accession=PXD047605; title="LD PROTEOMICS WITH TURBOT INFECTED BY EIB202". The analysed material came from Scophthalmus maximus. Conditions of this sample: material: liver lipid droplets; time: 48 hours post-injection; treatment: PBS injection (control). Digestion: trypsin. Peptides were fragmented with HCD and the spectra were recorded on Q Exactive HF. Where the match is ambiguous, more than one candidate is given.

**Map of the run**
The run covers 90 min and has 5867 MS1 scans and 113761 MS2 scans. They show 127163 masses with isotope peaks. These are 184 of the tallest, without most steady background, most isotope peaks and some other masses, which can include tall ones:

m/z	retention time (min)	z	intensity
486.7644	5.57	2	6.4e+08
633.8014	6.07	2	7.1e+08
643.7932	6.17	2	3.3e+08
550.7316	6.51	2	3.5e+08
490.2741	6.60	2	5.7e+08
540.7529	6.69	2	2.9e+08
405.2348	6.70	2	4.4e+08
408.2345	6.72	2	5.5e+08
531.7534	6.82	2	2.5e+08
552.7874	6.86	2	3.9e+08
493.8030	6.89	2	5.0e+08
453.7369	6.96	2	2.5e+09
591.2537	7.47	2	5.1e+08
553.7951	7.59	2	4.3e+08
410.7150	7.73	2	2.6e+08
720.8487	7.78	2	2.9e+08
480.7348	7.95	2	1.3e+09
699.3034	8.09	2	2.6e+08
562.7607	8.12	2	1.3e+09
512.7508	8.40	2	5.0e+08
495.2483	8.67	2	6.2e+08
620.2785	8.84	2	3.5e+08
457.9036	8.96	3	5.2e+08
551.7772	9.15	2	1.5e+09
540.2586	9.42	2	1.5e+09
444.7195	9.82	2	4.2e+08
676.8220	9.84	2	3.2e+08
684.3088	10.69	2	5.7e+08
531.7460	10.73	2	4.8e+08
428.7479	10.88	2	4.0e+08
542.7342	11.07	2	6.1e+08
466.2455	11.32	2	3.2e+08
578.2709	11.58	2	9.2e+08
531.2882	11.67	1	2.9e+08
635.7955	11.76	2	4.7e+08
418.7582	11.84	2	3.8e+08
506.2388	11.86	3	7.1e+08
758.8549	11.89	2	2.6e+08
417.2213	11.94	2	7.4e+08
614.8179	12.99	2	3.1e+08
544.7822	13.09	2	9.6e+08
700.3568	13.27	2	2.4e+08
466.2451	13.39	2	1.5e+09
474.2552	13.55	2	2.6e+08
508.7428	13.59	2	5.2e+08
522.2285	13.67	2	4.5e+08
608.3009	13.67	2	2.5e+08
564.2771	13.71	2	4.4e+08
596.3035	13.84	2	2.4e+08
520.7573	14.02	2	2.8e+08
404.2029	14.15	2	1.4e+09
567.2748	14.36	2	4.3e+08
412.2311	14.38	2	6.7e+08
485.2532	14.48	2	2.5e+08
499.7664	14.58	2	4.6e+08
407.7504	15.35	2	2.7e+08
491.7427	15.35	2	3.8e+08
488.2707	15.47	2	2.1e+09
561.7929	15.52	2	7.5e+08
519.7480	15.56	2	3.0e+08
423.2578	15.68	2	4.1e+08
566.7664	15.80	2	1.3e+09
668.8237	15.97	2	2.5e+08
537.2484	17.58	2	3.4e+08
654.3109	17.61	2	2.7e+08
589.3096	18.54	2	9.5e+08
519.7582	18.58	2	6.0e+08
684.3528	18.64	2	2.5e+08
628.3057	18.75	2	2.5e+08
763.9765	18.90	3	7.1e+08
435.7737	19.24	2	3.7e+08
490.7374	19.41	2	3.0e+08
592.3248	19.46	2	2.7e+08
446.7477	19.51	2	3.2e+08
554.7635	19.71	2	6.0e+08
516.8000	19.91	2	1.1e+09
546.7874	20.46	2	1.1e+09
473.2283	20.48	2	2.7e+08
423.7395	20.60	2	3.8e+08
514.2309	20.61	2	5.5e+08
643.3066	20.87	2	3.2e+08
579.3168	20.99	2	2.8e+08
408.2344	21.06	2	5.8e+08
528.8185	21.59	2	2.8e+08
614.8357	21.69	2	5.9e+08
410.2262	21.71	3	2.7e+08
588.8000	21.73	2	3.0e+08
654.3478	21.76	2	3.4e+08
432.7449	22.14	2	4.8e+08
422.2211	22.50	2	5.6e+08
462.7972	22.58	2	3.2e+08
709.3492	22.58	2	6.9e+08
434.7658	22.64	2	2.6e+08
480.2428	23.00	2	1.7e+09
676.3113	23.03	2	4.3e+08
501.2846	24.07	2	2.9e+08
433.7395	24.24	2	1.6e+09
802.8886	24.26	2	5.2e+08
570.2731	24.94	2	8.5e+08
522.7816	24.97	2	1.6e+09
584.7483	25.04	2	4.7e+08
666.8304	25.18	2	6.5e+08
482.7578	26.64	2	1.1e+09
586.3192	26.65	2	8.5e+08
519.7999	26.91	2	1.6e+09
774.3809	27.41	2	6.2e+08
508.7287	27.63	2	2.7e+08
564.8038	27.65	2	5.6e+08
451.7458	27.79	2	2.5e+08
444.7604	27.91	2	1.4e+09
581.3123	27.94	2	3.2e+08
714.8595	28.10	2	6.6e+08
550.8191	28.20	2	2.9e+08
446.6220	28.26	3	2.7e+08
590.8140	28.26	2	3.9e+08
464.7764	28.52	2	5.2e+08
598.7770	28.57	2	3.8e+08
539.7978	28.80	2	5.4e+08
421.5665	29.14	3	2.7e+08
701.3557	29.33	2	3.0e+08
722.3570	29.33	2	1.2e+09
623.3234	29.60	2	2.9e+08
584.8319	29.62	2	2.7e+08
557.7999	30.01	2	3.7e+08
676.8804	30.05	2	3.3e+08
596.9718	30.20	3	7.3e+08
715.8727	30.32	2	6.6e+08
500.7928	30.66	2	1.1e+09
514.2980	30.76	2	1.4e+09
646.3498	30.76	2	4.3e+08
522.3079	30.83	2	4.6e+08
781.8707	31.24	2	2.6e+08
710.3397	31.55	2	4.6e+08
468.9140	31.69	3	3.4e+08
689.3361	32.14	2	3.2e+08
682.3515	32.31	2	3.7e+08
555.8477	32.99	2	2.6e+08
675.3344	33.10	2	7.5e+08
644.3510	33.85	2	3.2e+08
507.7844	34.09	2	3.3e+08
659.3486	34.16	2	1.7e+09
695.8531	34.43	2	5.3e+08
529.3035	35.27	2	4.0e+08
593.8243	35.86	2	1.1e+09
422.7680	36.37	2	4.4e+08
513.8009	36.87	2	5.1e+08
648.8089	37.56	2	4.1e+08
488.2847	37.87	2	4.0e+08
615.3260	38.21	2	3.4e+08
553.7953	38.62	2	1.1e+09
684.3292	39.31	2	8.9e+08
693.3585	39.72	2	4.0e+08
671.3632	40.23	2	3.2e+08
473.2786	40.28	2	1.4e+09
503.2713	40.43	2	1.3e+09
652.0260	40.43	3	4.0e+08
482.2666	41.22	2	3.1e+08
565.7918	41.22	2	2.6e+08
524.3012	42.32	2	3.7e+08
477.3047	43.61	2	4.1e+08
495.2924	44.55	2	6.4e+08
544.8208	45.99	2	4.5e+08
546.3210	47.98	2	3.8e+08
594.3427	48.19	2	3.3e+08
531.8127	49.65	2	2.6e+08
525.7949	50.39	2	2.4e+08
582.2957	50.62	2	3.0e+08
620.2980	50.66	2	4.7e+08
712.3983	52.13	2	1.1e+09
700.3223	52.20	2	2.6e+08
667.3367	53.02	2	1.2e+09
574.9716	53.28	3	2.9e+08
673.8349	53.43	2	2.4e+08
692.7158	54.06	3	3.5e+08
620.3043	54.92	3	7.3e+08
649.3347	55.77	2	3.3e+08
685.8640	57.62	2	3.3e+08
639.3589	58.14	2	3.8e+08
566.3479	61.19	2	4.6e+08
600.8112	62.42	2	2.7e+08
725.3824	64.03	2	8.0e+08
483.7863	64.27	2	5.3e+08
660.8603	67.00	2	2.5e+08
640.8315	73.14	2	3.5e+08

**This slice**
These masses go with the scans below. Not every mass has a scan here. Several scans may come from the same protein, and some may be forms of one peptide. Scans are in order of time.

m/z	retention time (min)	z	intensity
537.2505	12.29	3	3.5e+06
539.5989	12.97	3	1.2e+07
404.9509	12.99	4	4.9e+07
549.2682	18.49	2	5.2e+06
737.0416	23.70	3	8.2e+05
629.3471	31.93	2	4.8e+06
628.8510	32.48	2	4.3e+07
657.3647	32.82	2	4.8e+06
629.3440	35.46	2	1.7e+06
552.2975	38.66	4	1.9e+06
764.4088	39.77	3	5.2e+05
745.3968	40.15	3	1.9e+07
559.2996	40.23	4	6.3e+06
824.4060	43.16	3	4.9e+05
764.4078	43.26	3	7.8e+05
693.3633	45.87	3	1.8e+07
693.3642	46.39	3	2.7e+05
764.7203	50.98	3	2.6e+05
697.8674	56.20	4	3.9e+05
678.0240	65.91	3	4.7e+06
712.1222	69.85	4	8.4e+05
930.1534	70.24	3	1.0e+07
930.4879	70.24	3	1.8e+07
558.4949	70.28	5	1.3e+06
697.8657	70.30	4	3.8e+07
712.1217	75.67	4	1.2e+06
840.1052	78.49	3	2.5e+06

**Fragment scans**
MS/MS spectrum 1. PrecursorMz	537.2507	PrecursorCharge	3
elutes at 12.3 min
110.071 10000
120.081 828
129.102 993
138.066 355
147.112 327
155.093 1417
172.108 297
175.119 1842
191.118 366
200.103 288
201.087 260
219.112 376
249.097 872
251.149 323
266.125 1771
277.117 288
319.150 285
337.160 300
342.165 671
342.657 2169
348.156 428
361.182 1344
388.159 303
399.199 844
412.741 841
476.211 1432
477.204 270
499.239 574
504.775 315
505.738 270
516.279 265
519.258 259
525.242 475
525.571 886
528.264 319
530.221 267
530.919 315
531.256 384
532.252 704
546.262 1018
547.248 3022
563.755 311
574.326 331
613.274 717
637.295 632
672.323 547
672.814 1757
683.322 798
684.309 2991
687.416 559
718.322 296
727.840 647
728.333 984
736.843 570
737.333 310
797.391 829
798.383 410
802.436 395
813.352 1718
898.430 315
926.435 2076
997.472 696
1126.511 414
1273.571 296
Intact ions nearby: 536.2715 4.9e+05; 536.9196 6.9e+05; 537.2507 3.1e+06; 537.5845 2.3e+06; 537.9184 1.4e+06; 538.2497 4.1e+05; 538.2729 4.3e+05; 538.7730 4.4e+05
Assigned peaks:
imm H	110.071
imm F	120.081
internal-QA-CO	172.108
y1+	175.119
internal-AF-CO	191.118
internal-QA	200.103
internal-EA	201.087
internal-AF	219.112
b2-NH3+	249.097
internal-LH	251.149
b2+	266.125
internal-FE	277.117
b3-H2O+	319.150
b3+	337.160
b6++	342.657
internal-AFE	348.156
y3+	361.182
y7++	399.199
y4+	476.211
y9++	499.239
y5-NH3+	530.221
b9++	532.252
y5+	547.248
y10++	563.755
b5+	613.274
y11++	637.295
y12++	672.814
b6+	684.309
b13++	718.322
y13-H2O++	727.840
y13-NH3++	728.333
y13++	736.843
y7+	797.391
b7+	813.352
b8+	926.435
y9+	997.472
y10+	1126.511
y11+	1273.571
Proposed sequence: HQAFEAELHAN[Deamidated]ADR, probability 0.99

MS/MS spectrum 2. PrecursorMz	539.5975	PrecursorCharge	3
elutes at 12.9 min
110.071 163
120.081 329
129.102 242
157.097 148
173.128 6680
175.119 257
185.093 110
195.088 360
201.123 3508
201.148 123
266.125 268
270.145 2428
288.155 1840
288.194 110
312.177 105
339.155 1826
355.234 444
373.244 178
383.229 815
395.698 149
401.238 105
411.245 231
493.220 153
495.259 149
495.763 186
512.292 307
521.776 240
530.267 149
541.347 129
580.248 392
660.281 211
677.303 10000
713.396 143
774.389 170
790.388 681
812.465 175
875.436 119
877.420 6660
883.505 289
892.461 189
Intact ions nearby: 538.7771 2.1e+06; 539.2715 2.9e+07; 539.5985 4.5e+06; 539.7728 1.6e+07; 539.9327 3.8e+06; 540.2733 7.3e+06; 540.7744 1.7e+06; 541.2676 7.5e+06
Assigned peaks:
imm H	110.071
imm F	120.081
y1+	175.119
y2+	312.177
y3+	411.245
y4+	512.292
y6+	774.389
y7+	875.436
Proposed sequence: KHEAFETDFTVHR, probability 0.90
Likely interfering peptide: TVSLPSSC[Carbamidomethyl]AR/2 at m/z 539.27, with b2+ 201.123, b3+ 288.155, b4+ 401.238, y4+ 493.220, y5+ 580.248, y6+ 677.303, y7+ 790.388, y8+ 877.420

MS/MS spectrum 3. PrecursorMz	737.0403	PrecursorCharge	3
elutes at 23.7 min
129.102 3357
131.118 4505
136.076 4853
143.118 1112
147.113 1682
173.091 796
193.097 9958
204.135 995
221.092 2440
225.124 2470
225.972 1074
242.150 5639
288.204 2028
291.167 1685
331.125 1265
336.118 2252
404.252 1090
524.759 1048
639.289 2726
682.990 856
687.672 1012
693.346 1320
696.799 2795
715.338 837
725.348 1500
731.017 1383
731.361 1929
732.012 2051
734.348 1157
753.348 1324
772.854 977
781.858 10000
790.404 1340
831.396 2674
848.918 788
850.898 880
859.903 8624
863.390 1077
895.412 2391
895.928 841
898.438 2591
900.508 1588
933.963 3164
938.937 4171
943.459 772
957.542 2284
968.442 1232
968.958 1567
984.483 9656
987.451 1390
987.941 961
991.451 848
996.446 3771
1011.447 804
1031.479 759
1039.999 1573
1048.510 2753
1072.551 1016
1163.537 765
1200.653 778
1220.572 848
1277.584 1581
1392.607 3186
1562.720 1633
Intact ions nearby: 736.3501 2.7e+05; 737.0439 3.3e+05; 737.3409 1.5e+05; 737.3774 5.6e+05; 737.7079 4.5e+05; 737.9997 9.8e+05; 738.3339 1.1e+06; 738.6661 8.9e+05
Assigned peaks: -
Proposed sequence: unknown

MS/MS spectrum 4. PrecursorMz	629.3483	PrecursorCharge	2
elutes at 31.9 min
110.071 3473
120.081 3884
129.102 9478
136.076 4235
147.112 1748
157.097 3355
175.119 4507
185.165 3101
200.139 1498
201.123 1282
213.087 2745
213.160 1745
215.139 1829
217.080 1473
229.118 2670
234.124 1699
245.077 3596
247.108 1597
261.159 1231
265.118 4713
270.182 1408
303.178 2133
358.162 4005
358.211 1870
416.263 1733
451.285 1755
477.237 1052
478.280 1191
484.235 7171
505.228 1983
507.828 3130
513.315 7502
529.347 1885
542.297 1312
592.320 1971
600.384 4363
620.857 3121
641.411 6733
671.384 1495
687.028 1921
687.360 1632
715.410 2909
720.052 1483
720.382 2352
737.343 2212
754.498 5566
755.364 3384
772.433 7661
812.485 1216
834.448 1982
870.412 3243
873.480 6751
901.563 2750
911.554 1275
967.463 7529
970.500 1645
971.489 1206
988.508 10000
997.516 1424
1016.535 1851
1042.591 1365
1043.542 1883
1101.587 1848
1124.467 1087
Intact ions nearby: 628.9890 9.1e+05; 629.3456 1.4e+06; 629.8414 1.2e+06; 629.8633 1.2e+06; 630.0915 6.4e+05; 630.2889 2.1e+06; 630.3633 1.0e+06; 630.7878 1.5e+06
Assigned peaks:
a2+	129.102
b2+	157.097
y1+	175.119
b3+	270.182
y2+	303.178
y6++	358.211
y3+	416.263
y4+	529.347
y10-H2O++	542.297
y11-NH3++	592.320
y5+	600.384
y6+	715.410
y7+	772.433
y8+	873.480
y9-H2O+	970.500
y9-NH3+	971.489
y9+	988.508
y10+	1101.587
Proposed sequence: GVIDTGN[Deamidated]ALIQR, probability 0.90

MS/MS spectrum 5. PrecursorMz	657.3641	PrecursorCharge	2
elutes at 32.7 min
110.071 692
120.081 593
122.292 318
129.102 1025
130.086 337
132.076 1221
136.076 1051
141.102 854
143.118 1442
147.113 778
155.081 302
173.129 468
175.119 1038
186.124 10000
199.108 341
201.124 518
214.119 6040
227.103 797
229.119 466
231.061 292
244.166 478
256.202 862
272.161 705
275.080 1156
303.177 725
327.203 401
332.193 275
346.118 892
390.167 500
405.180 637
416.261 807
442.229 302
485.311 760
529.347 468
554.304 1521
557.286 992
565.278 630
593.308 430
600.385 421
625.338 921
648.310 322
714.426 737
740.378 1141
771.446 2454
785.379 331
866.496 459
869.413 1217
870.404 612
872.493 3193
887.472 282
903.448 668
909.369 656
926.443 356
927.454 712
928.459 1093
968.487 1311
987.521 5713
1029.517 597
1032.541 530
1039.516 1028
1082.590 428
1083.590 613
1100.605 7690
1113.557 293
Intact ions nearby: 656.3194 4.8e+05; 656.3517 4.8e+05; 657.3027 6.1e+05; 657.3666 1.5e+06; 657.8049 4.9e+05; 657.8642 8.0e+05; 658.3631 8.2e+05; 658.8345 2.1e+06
Relative to scan 4, the neutral mass is about 56.03 Da heavier. Shared peaks include scan 4's y1+, y2+, y3+, y4+ and y5+. Shifted by that mass: scan 4's y6+ to 771.446 (y7+ here).
Assigned peaks:
y1+	175.119
a2+	186.124
internal-ID-CO	201.124
b2+	214.119
internal-ID	229.119
y2+	303.177
b3+	327.203
y3+	416.261
b4+	442.229
y4+	529.347
y5+	600.385
y6+	714.426
y7+	771.446
b8+	785.379
y8+	872.493
y9+	987.521
y10-H2O+	1082.590
y10+	1100.605
Proposed sequence: [Carbamidomethyl]-GVIDTGNALIQR, probability 0.65; alternatively anything else, probability 0.35

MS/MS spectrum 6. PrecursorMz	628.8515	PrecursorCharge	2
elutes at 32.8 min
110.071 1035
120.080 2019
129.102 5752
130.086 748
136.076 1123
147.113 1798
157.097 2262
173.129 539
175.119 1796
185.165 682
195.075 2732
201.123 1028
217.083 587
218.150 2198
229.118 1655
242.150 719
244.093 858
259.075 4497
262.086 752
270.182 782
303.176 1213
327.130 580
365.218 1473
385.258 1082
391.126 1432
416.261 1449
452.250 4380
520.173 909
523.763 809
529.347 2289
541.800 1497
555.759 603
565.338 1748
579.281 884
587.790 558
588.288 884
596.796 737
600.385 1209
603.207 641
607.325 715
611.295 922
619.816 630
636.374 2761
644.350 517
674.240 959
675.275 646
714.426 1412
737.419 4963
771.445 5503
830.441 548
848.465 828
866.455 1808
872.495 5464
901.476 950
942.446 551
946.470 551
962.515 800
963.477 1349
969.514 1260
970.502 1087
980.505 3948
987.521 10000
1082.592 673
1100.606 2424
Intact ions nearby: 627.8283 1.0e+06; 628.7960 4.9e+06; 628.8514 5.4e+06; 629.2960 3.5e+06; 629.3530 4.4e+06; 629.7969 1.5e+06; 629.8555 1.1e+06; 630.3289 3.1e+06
Relative to scan 4, this peptide measures about 0.99 Da lighter. Recurring here: that scan's b2+, b3+, y1+, y2+, y3+, y4+ and y5+. Shifted by that mass: scan 4's y6+ to 714.426, y7+ to 771.445, y8+ to 872.495, y9+ to 987.521, y10+ to 1100.606.
Assigned peaks:
a2+	129.102
b2+	157.097
y1+	175.119
internal-ID-CO	201.123
internal-DT	217.083
internal-ID	229.118
internal-IQ	242.150
b3+	270.182
y2+	303.176
y3+	416.261
y4+	529.347
y10-H2O++	541.800
y5+	600.385
y6+	714.426
y7+	771.445
y8+	872.495
y9-H2O+	969.514
y9-NH3+	970.502
y9+	987.521
b11+	1082.592
y10+	1100.606
Proposed sequence: GVIDTGNALIQR, probability 0.99

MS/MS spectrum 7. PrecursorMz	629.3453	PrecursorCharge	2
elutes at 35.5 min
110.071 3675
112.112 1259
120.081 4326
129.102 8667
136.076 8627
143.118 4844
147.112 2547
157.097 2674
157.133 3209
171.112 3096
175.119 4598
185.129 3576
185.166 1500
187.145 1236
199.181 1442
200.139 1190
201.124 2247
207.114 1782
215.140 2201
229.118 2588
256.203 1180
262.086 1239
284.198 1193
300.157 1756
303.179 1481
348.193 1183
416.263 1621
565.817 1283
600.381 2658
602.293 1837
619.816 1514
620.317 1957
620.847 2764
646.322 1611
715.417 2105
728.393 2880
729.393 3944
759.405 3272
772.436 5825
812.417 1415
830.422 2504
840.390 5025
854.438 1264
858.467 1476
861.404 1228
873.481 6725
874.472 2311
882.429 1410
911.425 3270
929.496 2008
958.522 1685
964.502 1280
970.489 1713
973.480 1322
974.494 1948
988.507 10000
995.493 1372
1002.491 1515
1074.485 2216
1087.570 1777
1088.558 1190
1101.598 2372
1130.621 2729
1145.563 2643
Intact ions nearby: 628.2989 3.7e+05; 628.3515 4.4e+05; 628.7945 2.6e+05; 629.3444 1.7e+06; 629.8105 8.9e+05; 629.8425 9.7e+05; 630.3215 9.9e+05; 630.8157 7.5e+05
Same precursor as scan 4, but 4 min later. The peaks in common include that scan's y2+, y3+, y5+, y6+, y7+, y8+, y9+ and y10+.
Assigned peaks:
a2+	129.102
b2+	157.097
y1+	175.119
internal-N[Deamidated]AL	300.157
y2+	303.179
y3+	416.263
y5+	600.381
y6+	715.417
y7+	772.436
y8+	873.481
y9-H2O+	970.489
y9+	988.507
y10+	1101.598
Proposed sequence: GVIDTGN[Deamidated]ALIQR, probability 0.99

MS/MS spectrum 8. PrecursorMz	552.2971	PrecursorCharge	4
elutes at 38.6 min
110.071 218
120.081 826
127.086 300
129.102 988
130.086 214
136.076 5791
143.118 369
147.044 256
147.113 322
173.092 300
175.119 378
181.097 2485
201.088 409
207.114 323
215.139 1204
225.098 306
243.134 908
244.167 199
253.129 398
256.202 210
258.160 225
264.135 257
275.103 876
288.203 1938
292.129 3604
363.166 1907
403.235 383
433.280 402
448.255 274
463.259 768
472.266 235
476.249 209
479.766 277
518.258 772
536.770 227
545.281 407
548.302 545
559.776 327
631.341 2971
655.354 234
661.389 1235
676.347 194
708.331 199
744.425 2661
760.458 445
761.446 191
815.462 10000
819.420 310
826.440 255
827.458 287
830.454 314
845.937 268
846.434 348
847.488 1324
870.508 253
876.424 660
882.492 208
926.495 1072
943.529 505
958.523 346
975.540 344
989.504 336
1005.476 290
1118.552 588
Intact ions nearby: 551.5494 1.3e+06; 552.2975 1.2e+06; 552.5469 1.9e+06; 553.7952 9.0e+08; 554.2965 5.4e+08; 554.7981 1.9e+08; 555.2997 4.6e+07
Assigned peaks:
imm H	110.071
y1-H2O+	129.102
y1-NH3+	130.086
y1+	147.113
a2+	215.139
b2+	243.134
y4+	433.280
y9-NH3++	479.766
y5+	548.302
b11++	559.776
y19+++	655.354
y6+	661.389
y7+	760.458
y8-NH3+	830.454
y8+	847.488
y17++	882.492
y9-NH3+	958.523
y9+	975.540
b11+	1118.552
Proposed sequence: LEAELGAHEPAIQSVLDTGKK, probability 0.99

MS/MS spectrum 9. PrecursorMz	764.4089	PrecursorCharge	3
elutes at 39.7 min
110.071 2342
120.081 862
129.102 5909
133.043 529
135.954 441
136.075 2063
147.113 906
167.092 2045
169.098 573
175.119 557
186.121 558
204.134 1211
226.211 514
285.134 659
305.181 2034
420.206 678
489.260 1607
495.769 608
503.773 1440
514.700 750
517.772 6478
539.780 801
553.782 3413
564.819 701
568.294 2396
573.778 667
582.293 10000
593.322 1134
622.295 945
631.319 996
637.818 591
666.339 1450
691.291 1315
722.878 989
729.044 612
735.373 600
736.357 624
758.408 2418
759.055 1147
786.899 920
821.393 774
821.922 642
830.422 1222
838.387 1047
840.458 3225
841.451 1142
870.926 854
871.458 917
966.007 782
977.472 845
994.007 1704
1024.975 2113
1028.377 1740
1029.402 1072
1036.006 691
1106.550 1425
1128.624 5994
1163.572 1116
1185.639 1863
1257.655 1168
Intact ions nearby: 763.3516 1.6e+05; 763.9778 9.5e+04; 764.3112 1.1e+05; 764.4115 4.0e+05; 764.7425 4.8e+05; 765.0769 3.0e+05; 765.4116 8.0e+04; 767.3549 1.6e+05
Assigned peaks:
imm H	110.071
y1-H2O+	129.102
y1+	147.113
internal-PA	169.098
y2-H2O+	186.121
y2+	204.134
y3+	305.181
y4+	420.206
b9++	517.772
y11++	564.819
b10-NH3++	573.778
b10++	582.293
b11-NH3++	622.295
b12++	666.339
b13++	722.878
precursor-H2O+++	758.408
b14++	786.899
b15-NH3++	821.922
b15++	830.422
b8+	840.458
b16-NH3++	871.458
b18++	994.007
b19-NH3++	1036.006
y11+	1128.624
b10+	1163.572
y12+	1257.655
Proposed sequence: RLEAELGAH[Carbamidomethyl]EPAIQSVLDTGK, probability 0.70; alternatively anything else, probability 0.30

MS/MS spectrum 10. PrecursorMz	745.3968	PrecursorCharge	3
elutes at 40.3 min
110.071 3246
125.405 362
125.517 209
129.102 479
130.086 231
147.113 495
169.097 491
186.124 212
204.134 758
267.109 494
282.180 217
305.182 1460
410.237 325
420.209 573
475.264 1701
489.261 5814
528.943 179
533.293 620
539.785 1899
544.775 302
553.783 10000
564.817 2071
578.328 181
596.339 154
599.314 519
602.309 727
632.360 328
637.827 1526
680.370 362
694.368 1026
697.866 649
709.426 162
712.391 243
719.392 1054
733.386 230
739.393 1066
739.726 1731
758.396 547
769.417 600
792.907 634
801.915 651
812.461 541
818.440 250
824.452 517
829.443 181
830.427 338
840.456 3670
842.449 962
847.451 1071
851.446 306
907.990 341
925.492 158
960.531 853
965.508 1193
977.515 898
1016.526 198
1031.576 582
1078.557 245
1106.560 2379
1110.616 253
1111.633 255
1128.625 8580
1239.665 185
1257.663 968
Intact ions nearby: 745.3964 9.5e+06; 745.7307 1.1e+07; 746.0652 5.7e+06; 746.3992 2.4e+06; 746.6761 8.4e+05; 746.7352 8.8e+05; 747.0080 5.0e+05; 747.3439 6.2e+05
Assigned peaks:
imm H	110.071
y1-H2O+	129.102
y1-NH3+	130.086
y1+	147.113
internal-PA	169.097
y2-H2O+	186.124
y2+	204.134
internal-HE	267.109
internal-PAI	282.180
y3+	305.182
internal-PAIQ	410.237
y4+	420.209
b9++	489.261
y5+	533.293
b10-H2O++	544.775
b10++	553.783
y11++	564.817
internal-PAIQSV	596.339
b5+	599.314
b11++	602.309
y6+	632.360
b12++	637.827
b13++	694.368
y13++	697.866
b6+	712.391
y7+	719.392
y14++	733.386
precursor-H2O+++	739.393
precursor-NH3+++	739.726
b14++	758.396
b7+	769.417
b15-H2O++	792.907
b15++	801.915
a8+	812.461
y16++	818.440
y8-H2O+	829.443
y8-NH3+	830.427
b8+	840.456
b16-H2O++	842.449
y8+	847.451
b16++	851.446
b17++	907.990
y9+	960.531
b18++	965.508
b9+	977.515
y10+	1031.576
a10+	1078.557
b10+	1106.560
y11-H2O+	1110.616
y11+	1128.625
y12-H2O+	1239.665
y12+	1257.663
Proposed sequence: RLEAELGAHEPAIQSVLDTGK, probability 0.99

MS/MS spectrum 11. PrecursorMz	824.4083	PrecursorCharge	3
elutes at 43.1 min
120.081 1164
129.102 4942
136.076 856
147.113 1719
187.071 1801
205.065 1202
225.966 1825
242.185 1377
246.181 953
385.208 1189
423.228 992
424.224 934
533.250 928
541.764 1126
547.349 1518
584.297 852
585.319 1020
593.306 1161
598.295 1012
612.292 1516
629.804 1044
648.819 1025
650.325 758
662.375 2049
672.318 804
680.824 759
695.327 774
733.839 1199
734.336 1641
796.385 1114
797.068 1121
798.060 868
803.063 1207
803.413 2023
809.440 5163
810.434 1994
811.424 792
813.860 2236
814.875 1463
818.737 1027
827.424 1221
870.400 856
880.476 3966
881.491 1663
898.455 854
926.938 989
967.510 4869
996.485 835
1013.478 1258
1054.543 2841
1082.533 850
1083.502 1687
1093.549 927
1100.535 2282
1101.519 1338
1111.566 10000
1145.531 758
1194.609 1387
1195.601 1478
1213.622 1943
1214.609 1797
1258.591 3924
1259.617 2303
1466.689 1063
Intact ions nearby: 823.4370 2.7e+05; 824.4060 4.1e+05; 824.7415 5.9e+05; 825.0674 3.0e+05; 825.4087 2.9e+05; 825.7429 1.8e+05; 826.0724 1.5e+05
Assigned peaks:
imm F	120.081
y1-H2O+	129.102
y1+	147.113
internal-AD	187.071
internal-M[Oxidation]G	205.065
b2+	242.185
y2+	246.181
b10-H2O++	541.764
y5+	547.349
b5+	585.319
b11-H2O++	598.295
y12++	629.804
y6+	662.375
b12-NH3++	672.318
b12++	680.824
y7+	809.440
precursor-NH3+++	818.737
b7+	827.424
y8+	880.476
b8+	898.455
y9+	967.510
b9+	1013.478
y10+	1054.543
b10-NH3+	1083.502
y11-H2O+	1093.549
b10+	1100.535
y11+	1111.566
b11-H2O+	1195.601
b11+	1213.622
y12+	1258.591
Proposed sequence: LKDLN[Deamidated]NQADSLM[Oxidation]GSSAFDTSLVK, probability 0.85; alternatively LKDLNN[Deamidated]QADSLM[Oxidation]GSSAFDTSLVK, probability 0.10
The peaks do not settle the modification site.

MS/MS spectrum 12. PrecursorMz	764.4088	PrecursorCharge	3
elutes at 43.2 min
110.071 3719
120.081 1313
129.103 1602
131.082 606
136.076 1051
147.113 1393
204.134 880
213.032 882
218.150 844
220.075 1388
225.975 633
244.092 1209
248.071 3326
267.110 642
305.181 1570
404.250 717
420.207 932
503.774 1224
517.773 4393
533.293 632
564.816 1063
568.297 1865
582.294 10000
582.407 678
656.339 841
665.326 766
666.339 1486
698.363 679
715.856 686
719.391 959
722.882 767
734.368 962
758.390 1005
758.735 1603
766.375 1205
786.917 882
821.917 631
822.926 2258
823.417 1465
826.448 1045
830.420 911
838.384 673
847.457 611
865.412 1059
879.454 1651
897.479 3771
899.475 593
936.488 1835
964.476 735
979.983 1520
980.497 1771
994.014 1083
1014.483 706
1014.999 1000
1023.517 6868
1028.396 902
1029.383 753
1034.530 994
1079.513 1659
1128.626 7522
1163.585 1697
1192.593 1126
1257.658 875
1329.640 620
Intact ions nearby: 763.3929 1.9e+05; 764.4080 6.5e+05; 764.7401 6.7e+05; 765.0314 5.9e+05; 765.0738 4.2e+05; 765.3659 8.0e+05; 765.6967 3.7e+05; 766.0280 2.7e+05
Assigned peaks:
imm H	110.071
y1-H2O+	129.103
y1+	147.113
y2+	204.134
internal-HE	267.110
y3+	305.181
y4+	420.207
b9++	517.773
y5+	533.293
y11++	564.816
b10++	582.294
b5+	656.339
b12++	666.339
y7+	719.391
b13++	722.882
precursor-H2O+++	758.390
precursor-NH3+++	758.735
b14++	786.917
b15-NH3++	821.917
b7+	826.448
b15++	830.420
y8+	847.457
b8-H2O+	879.454
b8+	897.479
b17++	936.488
b18++	994.014
b9+	1034.530
y11+	1128.626
b10+	1163.585
y12+	1257.658
Proposed sequence: RLEAE[Carbamidomethyl]LGAHEPAIQSVLDTGK, probability 0.20; alternatively RLE[Carbamidomethyl]AELGAHEPAIQSVLDTGK, probability 0.15; alternatively [Carbamidomethyl]-RLEAELGAHEPAIQSVLDTGK, probability 0.15; alternatively anything else, probability 0.50
The peaks do not settle the modification site.

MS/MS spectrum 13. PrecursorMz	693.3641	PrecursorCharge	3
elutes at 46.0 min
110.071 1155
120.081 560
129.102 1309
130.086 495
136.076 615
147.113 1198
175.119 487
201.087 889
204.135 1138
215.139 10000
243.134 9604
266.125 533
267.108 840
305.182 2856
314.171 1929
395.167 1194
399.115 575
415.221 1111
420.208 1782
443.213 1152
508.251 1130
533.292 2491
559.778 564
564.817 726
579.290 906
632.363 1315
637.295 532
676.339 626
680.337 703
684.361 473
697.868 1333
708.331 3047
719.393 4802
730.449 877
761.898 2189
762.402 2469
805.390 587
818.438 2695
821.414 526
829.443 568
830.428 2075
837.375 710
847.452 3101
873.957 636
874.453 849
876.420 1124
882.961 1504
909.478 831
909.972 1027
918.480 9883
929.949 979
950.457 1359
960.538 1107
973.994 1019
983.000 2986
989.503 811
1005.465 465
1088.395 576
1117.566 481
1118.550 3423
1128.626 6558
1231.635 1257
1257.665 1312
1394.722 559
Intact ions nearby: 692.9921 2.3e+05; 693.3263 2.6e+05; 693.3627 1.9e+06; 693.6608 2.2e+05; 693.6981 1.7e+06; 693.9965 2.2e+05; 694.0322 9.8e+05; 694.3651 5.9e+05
Compared with scan 8, this peptide measures about 128.09 Da lighter. The peaks in common include that scan's b2+, b11+, b11++ and y1+. Shifted by that mass: that scan's y4+ to 305.182 (y3+ here), y5+ to 420.208 (y4+ here), y6+ to 533.292 (y5+ here), y7+ to 632.363 (y6+ here), y8+ to 719.393 (y7+ here).
Assigned peaks:
imm H	110.071
y1-H2O+	129.102
y1-NH3+	130.086
y1+	147.113
internal-EA	201.087
y2+	204.135
a2+	215.139
b2+	243.134
internal-GAH	266.125
internal-HE	267.108
y3+	305.182
b3+	314.171
internal-GAHE	395.167
y8-H2O++	415.221
y4+	420.208
b4+	443.213
y5+	533.292
b11++	559.778
y11++	564.817
y6+	632.363
b7+	684.361
y13++	697.868
y7+	719.393
y15++	761.898
y15++ M+1	762.402
y16++	818.438
b8+	821.414
y8-H2O+	829.443
y8-NH3+	830.428
y8+	847.452
y17-H2O++	873.957
y17-NH3++	874.453
y17++	882.961
y18-H2O++	909.478
y18-NH3++	909.972
y18++	918.480
b9+	950.457
y9+	960.538
y19-H2O++	973.994
y19++	983.000
b11+	1118.550
y11+	1128.626
b12+	1231.635
y12+	1257.665
y13+	1394.722
Proposed sequence: LEAELGAHEPAIQSVLDTGK, probability 0.99

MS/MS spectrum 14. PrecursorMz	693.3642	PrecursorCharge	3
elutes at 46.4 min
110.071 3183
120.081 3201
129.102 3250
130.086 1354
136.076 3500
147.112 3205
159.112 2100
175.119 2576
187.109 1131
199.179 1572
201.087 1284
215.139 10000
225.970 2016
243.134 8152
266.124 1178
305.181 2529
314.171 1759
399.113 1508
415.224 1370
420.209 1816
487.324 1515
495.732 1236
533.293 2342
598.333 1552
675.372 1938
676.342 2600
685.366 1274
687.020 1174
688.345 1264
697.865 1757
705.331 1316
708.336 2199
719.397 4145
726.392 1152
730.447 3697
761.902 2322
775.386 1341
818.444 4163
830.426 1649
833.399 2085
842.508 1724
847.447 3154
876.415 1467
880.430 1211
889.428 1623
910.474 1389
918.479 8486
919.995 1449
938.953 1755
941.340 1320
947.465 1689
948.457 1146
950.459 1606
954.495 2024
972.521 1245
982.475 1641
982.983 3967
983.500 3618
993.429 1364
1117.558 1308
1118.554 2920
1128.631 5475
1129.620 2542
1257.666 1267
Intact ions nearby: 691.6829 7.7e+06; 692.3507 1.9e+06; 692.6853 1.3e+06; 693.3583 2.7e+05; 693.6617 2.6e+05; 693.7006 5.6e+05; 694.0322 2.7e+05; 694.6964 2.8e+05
The same precursor as scan 13 and at about the same time. The peaks in common include scan 13's y8+, y11+, y12+, y13++, y15++, y16++, y18++ and y19++.
Assigned peaks:
imm H	110.071
y1-H2O+	129.102
y1-NH3+	130.086
y1+	147.112
y2-NH3+	187.109
internal-EA	201.087
a2+	215.139
b2+	243.134
internal-GAH	266.124
y3+	305.181
b3+	314.171
y8-H2O++	415.224
y4+	420.209
y5+	533.293
y13++	697.865
y7+	719.397
y15++	761.902
y16++	818.444
y8-NH3+	830.426
y8+	847.447
y18++	918.479
b9+	950.459
y19++	982.983
b11+	1118.554
y11+	1128.631
y12+	1257.666
Proposed sequence: LEAELGAHEPAIQSVLDTGK, probability 0.99

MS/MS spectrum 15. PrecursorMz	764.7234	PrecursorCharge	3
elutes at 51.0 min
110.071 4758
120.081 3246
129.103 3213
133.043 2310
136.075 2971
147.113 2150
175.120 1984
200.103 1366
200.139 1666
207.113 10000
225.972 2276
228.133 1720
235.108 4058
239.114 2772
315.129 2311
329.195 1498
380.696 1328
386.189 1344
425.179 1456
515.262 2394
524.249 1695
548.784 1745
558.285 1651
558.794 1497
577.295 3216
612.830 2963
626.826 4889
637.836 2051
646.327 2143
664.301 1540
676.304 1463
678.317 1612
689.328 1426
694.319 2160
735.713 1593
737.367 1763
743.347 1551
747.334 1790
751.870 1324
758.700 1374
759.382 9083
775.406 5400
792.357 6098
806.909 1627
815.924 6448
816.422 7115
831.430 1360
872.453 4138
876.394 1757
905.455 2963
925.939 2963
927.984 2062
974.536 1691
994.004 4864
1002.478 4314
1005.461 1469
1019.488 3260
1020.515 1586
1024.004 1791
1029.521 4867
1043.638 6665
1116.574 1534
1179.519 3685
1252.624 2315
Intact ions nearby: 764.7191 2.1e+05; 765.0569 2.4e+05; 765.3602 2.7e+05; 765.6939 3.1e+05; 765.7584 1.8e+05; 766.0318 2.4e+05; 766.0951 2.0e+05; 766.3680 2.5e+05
Assigned peaks:
imm H	110.071
imm F	120.081
imm Y	136.075
y1+	175.120
internal-AK	200.139
a2+	207.113
b2+	235.108
internal-ADQ	315.129
y10++	637.836
y19+++	735.713
b14++	759.382
b7+	775.406
y14-H2O++	806.909
y14++	815.924
y14++ M+1	816.422
y15++	872.453
y16-NH3++	927.984
y8+	974.536
y17++	994.004
b18++	1002.478
y18-H2O++	1020.515
y18++	1029.521
Proposed sequence: SFADQLIGADHYAKPEIFNR, probability 0.99

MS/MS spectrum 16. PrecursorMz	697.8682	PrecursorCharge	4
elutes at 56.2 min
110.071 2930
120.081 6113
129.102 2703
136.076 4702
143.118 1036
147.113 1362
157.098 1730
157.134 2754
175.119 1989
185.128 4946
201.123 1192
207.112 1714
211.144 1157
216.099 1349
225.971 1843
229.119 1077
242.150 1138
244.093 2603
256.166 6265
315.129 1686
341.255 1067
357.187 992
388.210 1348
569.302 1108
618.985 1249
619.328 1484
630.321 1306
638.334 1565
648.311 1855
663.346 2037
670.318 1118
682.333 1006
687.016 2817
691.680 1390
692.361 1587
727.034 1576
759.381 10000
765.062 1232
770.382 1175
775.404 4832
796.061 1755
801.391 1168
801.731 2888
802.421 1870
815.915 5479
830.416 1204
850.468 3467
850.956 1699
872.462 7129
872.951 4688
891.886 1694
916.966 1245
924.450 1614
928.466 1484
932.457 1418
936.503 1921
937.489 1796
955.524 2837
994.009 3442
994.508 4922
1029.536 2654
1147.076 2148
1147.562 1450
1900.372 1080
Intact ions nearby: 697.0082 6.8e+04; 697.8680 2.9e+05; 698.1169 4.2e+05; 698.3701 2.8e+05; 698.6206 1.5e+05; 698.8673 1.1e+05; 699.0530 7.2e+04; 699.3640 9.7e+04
Compared with scan 15, this peptide measures about 496.30 Da heavier. Shared peaks include scan 15's y1+, y14++, y15++, y17++ and y18++.
Assigned peaks:
imm H	110.071
imm F	120.081
imm Y	136.076
a2+	157.134
y1+	175.119
b2+	185.128
internal-QS	216.099
internal-LQ	242.150
internal-DQ	244.093
b3+	256.166
internal-ADQ	315.129
y6++	388.210
y9++	569.302
y13++	759.381
y6+	775.404
y14++	815.915
y15++	872.462
y16++	936.503
y17++	994.009
y17++ M+1	994.508
y18++	1029.536
Proposed sequence: IAALQSFADQLIGADHYAKPEIFNR, probability 0.90

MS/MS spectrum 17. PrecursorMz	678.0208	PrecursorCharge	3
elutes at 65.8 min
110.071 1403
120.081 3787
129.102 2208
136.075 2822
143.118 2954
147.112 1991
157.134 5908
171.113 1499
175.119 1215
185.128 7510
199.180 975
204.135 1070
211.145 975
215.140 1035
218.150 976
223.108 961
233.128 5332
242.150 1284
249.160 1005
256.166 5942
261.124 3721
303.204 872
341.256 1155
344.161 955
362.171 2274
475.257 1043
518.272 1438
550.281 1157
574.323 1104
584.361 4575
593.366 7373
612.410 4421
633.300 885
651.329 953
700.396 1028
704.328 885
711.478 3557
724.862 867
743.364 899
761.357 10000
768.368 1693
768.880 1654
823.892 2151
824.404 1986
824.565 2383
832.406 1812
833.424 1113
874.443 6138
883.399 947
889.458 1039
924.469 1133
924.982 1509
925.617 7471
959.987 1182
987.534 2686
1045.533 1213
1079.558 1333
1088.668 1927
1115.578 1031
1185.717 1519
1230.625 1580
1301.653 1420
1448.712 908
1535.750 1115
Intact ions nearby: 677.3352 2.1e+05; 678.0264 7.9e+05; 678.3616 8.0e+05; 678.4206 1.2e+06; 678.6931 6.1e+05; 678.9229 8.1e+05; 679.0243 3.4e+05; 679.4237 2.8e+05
Compared with scan 16, this peptide measures about 756.40 Da lighter. The peaks in common include scan 16's b2+ and b3+. Shifted by that mass, divided by the ion's charge: that scan's y18++ to 651.329 (y12++ here).
Assigned peaks:
imm H	110.071
imm F	120.081
y1-H2O+	129.102
imm Y	136.075
internal-IG-CO	143.118
y1+	147.112
a2+	157.134
internal-IG	171.113
b2+	185.128
y2+	218.150
internal-LQ	242.150
b3+	256.166
y6-NH3++	344.161
y4+	518.272
y5+	633.300
y12++	651.329
y13++	724.862
y7+	761.357
y15-NH3++	823.892
y15++	832.406
y8+	874.443
y17++	924.469
y18++	959.987
y9+	987.534
b10+	1045.533
y10+	1115.578
y12+	1301.653
y13+	1448.712
y14+	1535.750
Proposed sequence: IAALQSFADQLIGADHYAK, probability 0.99

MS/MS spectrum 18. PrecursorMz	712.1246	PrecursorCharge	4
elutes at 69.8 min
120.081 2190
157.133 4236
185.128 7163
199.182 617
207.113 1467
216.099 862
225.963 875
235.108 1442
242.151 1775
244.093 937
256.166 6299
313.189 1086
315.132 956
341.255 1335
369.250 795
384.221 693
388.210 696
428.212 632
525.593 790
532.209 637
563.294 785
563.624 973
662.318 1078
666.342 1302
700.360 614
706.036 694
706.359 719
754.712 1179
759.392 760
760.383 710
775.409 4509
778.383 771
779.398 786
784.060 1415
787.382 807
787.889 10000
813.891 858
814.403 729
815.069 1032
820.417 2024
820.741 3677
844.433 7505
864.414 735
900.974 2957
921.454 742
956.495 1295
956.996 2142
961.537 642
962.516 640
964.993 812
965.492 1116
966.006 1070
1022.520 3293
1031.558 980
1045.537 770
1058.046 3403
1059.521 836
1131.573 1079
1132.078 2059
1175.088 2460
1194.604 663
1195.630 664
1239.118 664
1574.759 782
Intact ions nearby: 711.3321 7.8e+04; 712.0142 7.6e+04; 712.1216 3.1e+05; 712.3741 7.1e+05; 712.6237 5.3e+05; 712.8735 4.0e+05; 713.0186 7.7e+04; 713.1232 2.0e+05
Relative to scan 16, the neutral mass is about 57.03 Da heavier. The peaks in common include scan 16's b2+, b3+, y6+ and y6++. Shifted by that mass, divided by the ion's charge: that scan's y13++ to 787.889, y14++ to 844.433, y15++ to 900.974, y17++ to 1022.520, y18++ to 1058.046.
Assigned peaks:
imm F	120.081
a2+	157.133
b2+	185.128
internal-SF-CO	207.113
internal-QS	216.099
internal-SF	235.108
internal-LQ	242.151
internal-DQ	244.093
b3+	256.166
internal-ALQ	313.189
internal-ADQ	315.132
a4+	341.255
b4+	369.250
internal-AALQ	384.221
y6++	388.210
internal-ADQL	428.212
y13+++	525.593
y14+++	563.294
y14+++ M+1	563.624
y10++	666.342
y19+++	754.712
y12++	759.392
y6+	775.409
y13++	787.889
y14++	844.433
y15++	900.974
y16-NH3++	956.495
y16-NH3++ M+1	956.996
y16++	964.993
y16++ M+1	965.492
y17++	1022.520
y8+	1031.558
b10+	1045.537
y18++	1058.046
y19++	1131.573
y19++ M+1	1132.078
y20++	1175.088
y9+	1194.604
y21++	1239.118
y13+	1574.759
Proposed sequence: IAALQSFADQLIGADHYAK[Carbamidomethyl]PEIFNR, probability 0.50; alternatively IAALQSFADQLIGADH[Carbamidomethyl]YAKPEIFNR, probability 0.25; alternatively anything else, probability 0.25
The peaks do not settle the modification site.

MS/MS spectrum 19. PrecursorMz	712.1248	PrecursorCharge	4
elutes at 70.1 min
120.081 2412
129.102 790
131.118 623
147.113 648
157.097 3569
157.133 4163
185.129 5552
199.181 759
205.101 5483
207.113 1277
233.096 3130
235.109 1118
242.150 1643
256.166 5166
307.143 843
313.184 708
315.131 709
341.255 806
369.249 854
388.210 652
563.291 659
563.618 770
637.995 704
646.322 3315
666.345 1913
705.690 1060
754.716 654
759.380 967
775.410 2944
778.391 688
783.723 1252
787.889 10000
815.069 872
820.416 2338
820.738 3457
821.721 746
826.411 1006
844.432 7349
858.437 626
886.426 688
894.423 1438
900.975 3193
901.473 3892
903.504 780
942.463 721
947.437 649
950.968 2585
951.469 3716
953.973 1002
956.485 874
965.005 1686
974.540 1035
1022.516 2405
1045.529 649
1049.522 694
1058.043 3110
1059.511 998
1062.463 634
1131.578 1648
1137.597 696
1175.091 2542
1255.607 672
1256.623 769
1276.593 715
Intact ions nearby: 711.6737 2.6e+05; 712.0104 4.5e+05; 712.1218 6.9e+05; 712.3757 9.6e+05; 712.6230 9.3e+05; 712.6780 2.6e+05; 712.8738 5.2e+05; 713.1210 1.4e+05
Against scan 16, this peptide measures about 57.03 Da heavier. Recurring here: that scan's b2+, b3+, y6+ and y6++. Moved by the same mass, divided by the ion's charge: that scan's y13++ to 787.889, y14++ to 844.432, y15++ to 900.975, y16++ to 965.005, y17++ to 1022.516.
Assigned peaks:
imm F	120.081
a2+	157.133
b2+	185.129
internal-SF-CO	207.113
internal-SF	235.109
internal-LQ	242.150
b3+	256.166
internal-ADQ	315.131
a4+	341.255
b4+	369.249
y6++	388.210
y14+++	563.291
y10++	666.345
y18+++	705.690
y19+++	754.716
y12++	759.380
y6+	775.410
y20+++	783.723
y13++	787.889
y21+++	826.411
y14++	844.432
y15++	900.975
y15++ M+1	901.473
y7+	903.504
y16-NH3++	956.485
y16++	965.005
y8+	974.540
y17++	1022.516
b10+	1045.529
y18-NH3++	1049.522
y18++	1058.043
y19++	1131.578
y9+	1137.597
y20++	1175.091
Proposed sequence: IAALQSFADQLIGADH[Carbamidomethyl]YAKPEIFNR, probability 0.90

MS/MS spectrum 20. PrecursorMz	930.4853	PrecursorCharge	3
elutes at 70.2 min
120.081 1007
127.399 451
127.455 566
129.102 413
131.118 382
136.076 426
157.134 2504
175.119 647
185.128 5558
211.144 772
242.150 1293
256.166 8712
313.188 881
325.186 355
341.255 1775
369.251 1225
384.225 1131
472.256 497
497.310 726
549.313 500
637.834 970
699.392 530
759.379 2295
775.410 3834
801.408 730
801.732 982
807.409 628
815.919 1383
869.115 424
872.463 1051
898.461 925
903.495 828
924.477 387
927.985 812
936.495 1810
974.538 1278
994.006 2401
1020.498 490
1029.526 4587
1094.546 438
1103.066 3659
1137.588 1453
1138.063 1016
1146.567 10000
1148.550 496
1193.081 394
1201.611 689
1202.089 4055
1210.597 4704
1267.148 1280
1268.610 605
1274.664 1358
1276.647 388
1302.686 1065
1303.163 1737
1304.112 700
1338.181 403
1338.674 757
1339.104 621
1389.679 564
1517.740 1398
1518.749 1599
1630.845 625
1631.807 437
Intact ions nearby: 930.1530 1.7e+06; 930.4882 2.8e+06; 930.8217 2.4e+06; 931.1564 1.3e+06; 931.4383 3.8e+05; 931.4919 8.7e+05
Assigned peaks:
imm F	120.081
imm Y	136.076
a2+	157.134
y1+	175.119
b2+	185.128
internal-LQ	242.150
b3+	256.166
internal-ALQ	313.188
a4+	341.255
b4+	369.251
internal-AALQ	384.225
b5+	497.310
y4+	549.313
y10++	637.834
y13++	759.379
y6+	775.410
y14-NH3++	807.409
y14++	815.919
y15++	872.463
y7+	903.495
precursor-NH3+++	924.477
y16-NH3++	927.985
y16++	936.495
y8+	974.538
y17++	994.006
y18++	1029.526
y19-NH3++	1094.546
y19++	1103.066
y9+	1137.588
y20-NH3++	1138.063
y20++	1146.567
y21-H2O++	1201.611
y21-NH3++	1202.089
y21++	1210.597
y22++	1267.148
y10+	1274.664
y23++	1302.686
y24++	1338.181
y24++ M+1	1338.674
y11+	1389.679
y13+	1517.740
y13+ M+1	1518.749
y14+	1630.845
Proposed sequence: IAALQSFADQLIGADHYAKPEIFNR picked at isotope +1, probability 0.99

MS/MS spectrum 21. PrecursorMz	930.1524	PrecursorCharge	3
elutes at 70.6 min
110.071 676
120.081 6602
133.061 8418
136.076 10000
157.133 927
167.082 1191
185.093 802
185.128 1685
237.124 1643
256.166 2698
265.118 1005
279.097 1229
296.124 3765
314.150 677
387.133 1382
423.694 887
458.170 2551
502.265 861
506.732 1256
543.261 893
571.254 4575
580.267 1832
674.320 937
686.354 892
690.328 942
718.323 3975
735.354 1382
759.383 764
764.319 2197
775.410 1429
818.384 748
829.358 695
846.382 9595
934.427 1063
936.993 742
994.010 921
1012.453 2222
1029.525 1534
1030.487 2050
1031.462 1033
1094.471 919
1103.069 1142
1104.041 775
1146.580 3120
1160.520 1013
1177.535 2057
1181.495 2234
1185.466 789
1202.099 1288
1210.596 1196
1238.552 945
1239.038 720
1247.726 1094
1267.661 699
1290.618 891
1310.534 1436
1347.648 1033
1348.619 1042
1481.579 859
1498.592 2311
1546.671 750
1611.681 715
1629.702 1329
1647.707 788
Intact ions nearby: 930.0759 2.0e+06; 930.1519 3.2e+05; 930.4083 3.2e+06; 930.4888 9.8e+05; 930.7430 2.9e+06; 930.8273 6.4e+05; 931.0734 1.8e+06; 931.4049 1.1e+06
Same neutral mass as scan 16, in a different charge state, but 14 min later. Shared peaks include scan 16's b2+, b3+, y6+, y13++, y17++ and y18++.
Assigned peaks:
imm H	110.071
imm F	120.081
imm Y	136.076
a2+	157.133
b2+	185.128
b3+	256.166
y11-H2O++	686.354
y13++	759.383
y6+	775.410
y17++	994.010
y18++	1029.525
y19++	1103.069
y20++	1146.580
y21-NH3++	1202.099
y21++	1210.596
Proposed sequence: IAALQSFADQLIGADHYAKPEIFNR, probability 0.90

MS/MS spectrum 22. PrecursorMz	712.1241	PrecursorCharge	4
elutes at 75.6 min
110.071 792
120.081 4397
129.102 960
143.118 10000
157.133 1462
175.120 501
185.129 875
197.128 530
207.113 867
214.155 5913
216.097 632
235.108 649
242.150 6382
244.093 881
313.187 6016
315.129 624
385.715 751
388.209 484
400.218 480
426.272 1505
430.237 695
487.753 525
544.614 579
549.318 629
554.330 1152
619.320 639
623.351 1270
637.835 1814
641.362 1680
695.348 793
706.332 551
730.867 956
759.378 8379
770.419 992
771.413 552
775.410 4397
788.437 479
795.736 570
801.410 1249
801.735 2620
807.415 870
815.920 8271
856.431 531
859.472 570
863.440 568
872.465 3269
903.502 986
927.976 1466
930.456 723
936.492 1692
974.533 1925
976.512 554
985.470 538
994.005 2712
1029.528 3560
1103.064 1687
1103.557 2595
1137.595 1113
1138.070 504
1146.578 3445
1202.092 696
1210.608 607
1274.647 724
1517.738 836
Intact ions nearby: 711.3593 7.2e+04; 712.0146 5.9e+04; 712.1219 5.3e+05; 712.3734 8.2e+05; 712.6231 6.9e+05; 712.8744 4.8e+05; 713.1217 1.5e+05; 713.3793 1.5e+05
The same precursor as scan 19, but 5 min later. A modification may sit on another residue here, which would move the fragments between the two sites. Recurring here: scan 19's y6+, y6++, y7+, y8+ and y9+.
Assigned peaks:
imm H	110.071
imm F	120.081
a1+	143.118
internal-AL-CO	157.133
y1+	175.120
internal-AL	185.129
internal-SF-CO	207.113
a2+	214.155
internal-QS	216.097
internal-SF	235.108
b2+	242.150
internal-DQ	244.093
b3+	313.187
internal-ADQ	315.129
y6++	388.209
internal-ALQS	400.218
b4+	426.272
y4+	549.318
b5+	554.330
b6-H2O+	623.351
y10++	637.835
b6+	641.362
y11++	695.348
y12++	730.867
y13++	759.378
b7-H2O+	770.419
b7-NH3+	771.413
y6+	775.410
b7+	788.437
y21+++	807.415
y14++	815.920
b8+	859.472
y15++	872.465
y7+	903.502
y16-NH3++	927.976
y16++	936.492
y8+	974.533
y17++	994.005
y18++	1029.528
y19++	1103.064
y19++ M+1	1103.557
y9+	1137.595
y20-NH3++	1138.070
y20++	1146.578
y21-NH3++	1202.092
y21++	1210.608
y10+	1274.647
y13+	1517.738
Proposed sequence: [Carbamidomethyl]-IAALQSFADQLIGADHYAKPEIFNR, probability 0.70; alternatively anything else, probability 0.30

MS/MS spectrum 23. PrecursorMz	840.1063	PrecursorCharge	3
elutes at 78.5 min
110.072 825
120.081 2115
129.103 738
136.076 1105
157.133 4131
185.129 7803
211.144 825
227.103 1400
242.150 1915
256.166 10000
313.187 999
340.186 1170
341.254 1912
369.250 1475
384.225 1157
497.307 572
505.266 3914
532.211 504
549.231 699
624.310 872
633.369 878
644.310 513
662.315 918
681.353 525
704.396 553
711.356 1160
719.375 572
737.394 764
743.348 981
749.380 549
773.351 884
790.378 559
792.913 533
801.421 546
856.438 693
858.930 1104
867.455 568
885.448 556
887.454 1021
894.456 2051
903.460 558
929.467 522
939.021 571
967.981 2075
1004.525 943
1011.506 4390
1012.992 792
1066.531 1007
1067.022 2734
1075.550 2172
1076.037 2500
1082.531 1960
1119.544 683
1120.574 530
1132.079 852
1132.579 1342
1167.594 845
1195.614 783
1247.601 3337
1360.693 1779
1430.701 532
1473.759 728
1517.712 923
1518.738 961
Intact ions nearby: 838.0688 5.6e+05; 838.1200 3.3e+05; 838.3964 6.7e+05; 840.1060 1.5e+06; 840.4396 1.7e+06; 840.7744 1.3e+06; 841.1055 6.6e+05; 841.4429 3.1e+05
Against scan 21, this peptide measures about 270.14 Da lighter. Shared peaks include scan 21's b2+ and b3+. Moved by the same mass, divided by the ion's charge: that scan's y6+ to 505.266 (y4+ here), y13++ to 624.310 (y11++ here), y17++ to 858.930 (y15++ here), y18++ to 894.456 (y16++ here), y19++ to 967.981 (y17++ here).
Assigned peaks:
imm H	110.072
imm F	120.081
imm Y	136.076
a2+	157.133
b2+	185.129
internal-PE	227.103
internal-LQ	242.150
b3+	256.166
internal-ALQ	313.187
internal-PEI	340.186
a4+	341.254
b4+	369.250
internal-AALQ	384.225
b5+	497.307
y4+	505.266
y11++	624.310
y5+	633.369
y6+	704.396
y13++	737.394
y14-NH3++	792.913
y14++	801.421
y15++	858.930
y7+	867.455
y16-H2O++	885.448
y16++	894.456
y17++	967.981
y8+	1004.525
y18++	1011.506
y19-H2O++	1066.531
y19-NH3++	1067.022
y19++	1075.550
y9+	1119.544
b21++	1120.574
y20++	1132.079
y20++ M+1	1132.579
y21++	1167.594
y11+	1247.601
y12+	1360.693
y13+	1473.759
Proposed sequence: IAALQSFADQLIGADHYAKPEIF, probability 0.99

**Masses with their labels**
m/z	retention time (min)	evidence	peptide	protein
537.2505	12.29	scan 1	HQAFEAELHAN[Deamidated]ADR	SPTAN1
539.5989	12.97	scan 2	KHEAFETDFTVHR	SPTAN1
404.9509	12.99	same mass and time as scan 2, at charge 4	KHEAFETDFTVHR	SPTAN1
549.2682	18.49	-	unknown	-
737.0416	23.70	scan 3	unknown	-
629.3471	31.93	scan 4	GVIDTGN[Deamidated]ALIQR	SPTAN1
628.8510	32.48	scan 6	GVIDTGNALIQR	SPTAN1
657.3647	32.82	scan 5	[Carbamidomethyl]-GVIDTGNALIQR (uncertain)	SPTAN1, if the peptide is right
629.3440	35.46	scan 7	GVIDTGN[Deamidated]ALIQR	SPTAN1
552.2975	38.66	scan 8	LEAELGAHEPAIQSVLDTGKK	SPTAN1
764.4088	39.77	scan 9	RLEAELGAH[Carbamidomethyl]EPAIQSVLDTGK (uncertain)	SPTAN1, if the peptide is right
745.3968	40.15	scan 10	RLEAELGAHEPAIQSVLDTGK	SPTAN1
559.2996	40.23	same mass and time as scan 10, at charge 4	RLEAELGAHEPAIQSVLDTGK	SPTAN1
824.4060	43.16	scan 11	LKDLN[Deamidated]NQADSLM[Oxidation]GSSAFDTSLVK (site uncertain)	SPTAN1
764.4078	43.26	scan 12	RLEAE[Carbamidomethyl]LGAHEPAIQSVLDTGK (only a guess)	SPTAN1, if the peptide is right
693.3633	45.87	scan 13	LEAELGAHEPAIQSVLDTGK	SPTAN1
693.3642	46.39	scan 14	LEAELGAHEPAIQSVLDTGK	SPTAN1
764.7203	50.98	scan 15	SFADQLIGADHYAKPEIFNR	SPTAN1
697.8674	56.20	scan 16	IAALQSFADQLIGADHYAKPEIFNR	SPTAN1
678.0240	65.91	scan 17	IAALQSFADQLIGADHYAK	SPTAN1
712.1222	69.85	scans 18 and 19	IAALQSFADQLIGADH[Carbamidomethyl]YAKPEIFNR	SPTAN1
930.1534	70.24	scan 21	IAALQSFADQLIGADHYAKPEIFNR	SPTAN1
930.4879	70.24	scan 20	IAALQSFADQLIGADHYAKPEIFNR picked at isotope +1	SPTAN1
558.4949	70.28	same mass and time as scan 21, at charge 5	IAALQSFADQLIGADHYAKPEIFNR	SPTAN1
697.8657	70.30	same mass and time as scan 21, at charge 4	IAALQSFADQLIGADHYAKPEIFNR	SPTAN1
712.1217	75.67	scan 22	[Carbamidomethyl]-IAALQSFADQLIGADHYAKPEIFNR (uncertain)	SPTAN1, if the peptide is right
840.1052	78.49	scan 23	IAALQSFADQLIGADHYAKPEIF	SPTAN1

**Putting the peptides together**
- Scans 1, 2, 4, 6, 7, 8, 10, 11, 13, 14, 15, 16, 17, 19, 20, 21 and 23: 11 peptides of Spectrin alpha chain, non-erythrocytic 1 (SPTAN1, A0A8D3ACM0). These scans cover residues 1526-1550, 1622-1635, 1638-1649, 1744-1766, 1838-1859 and 1941-1953 of its 2502 residues. Scans 5, 9, 12, 18 and 22 may belong here too.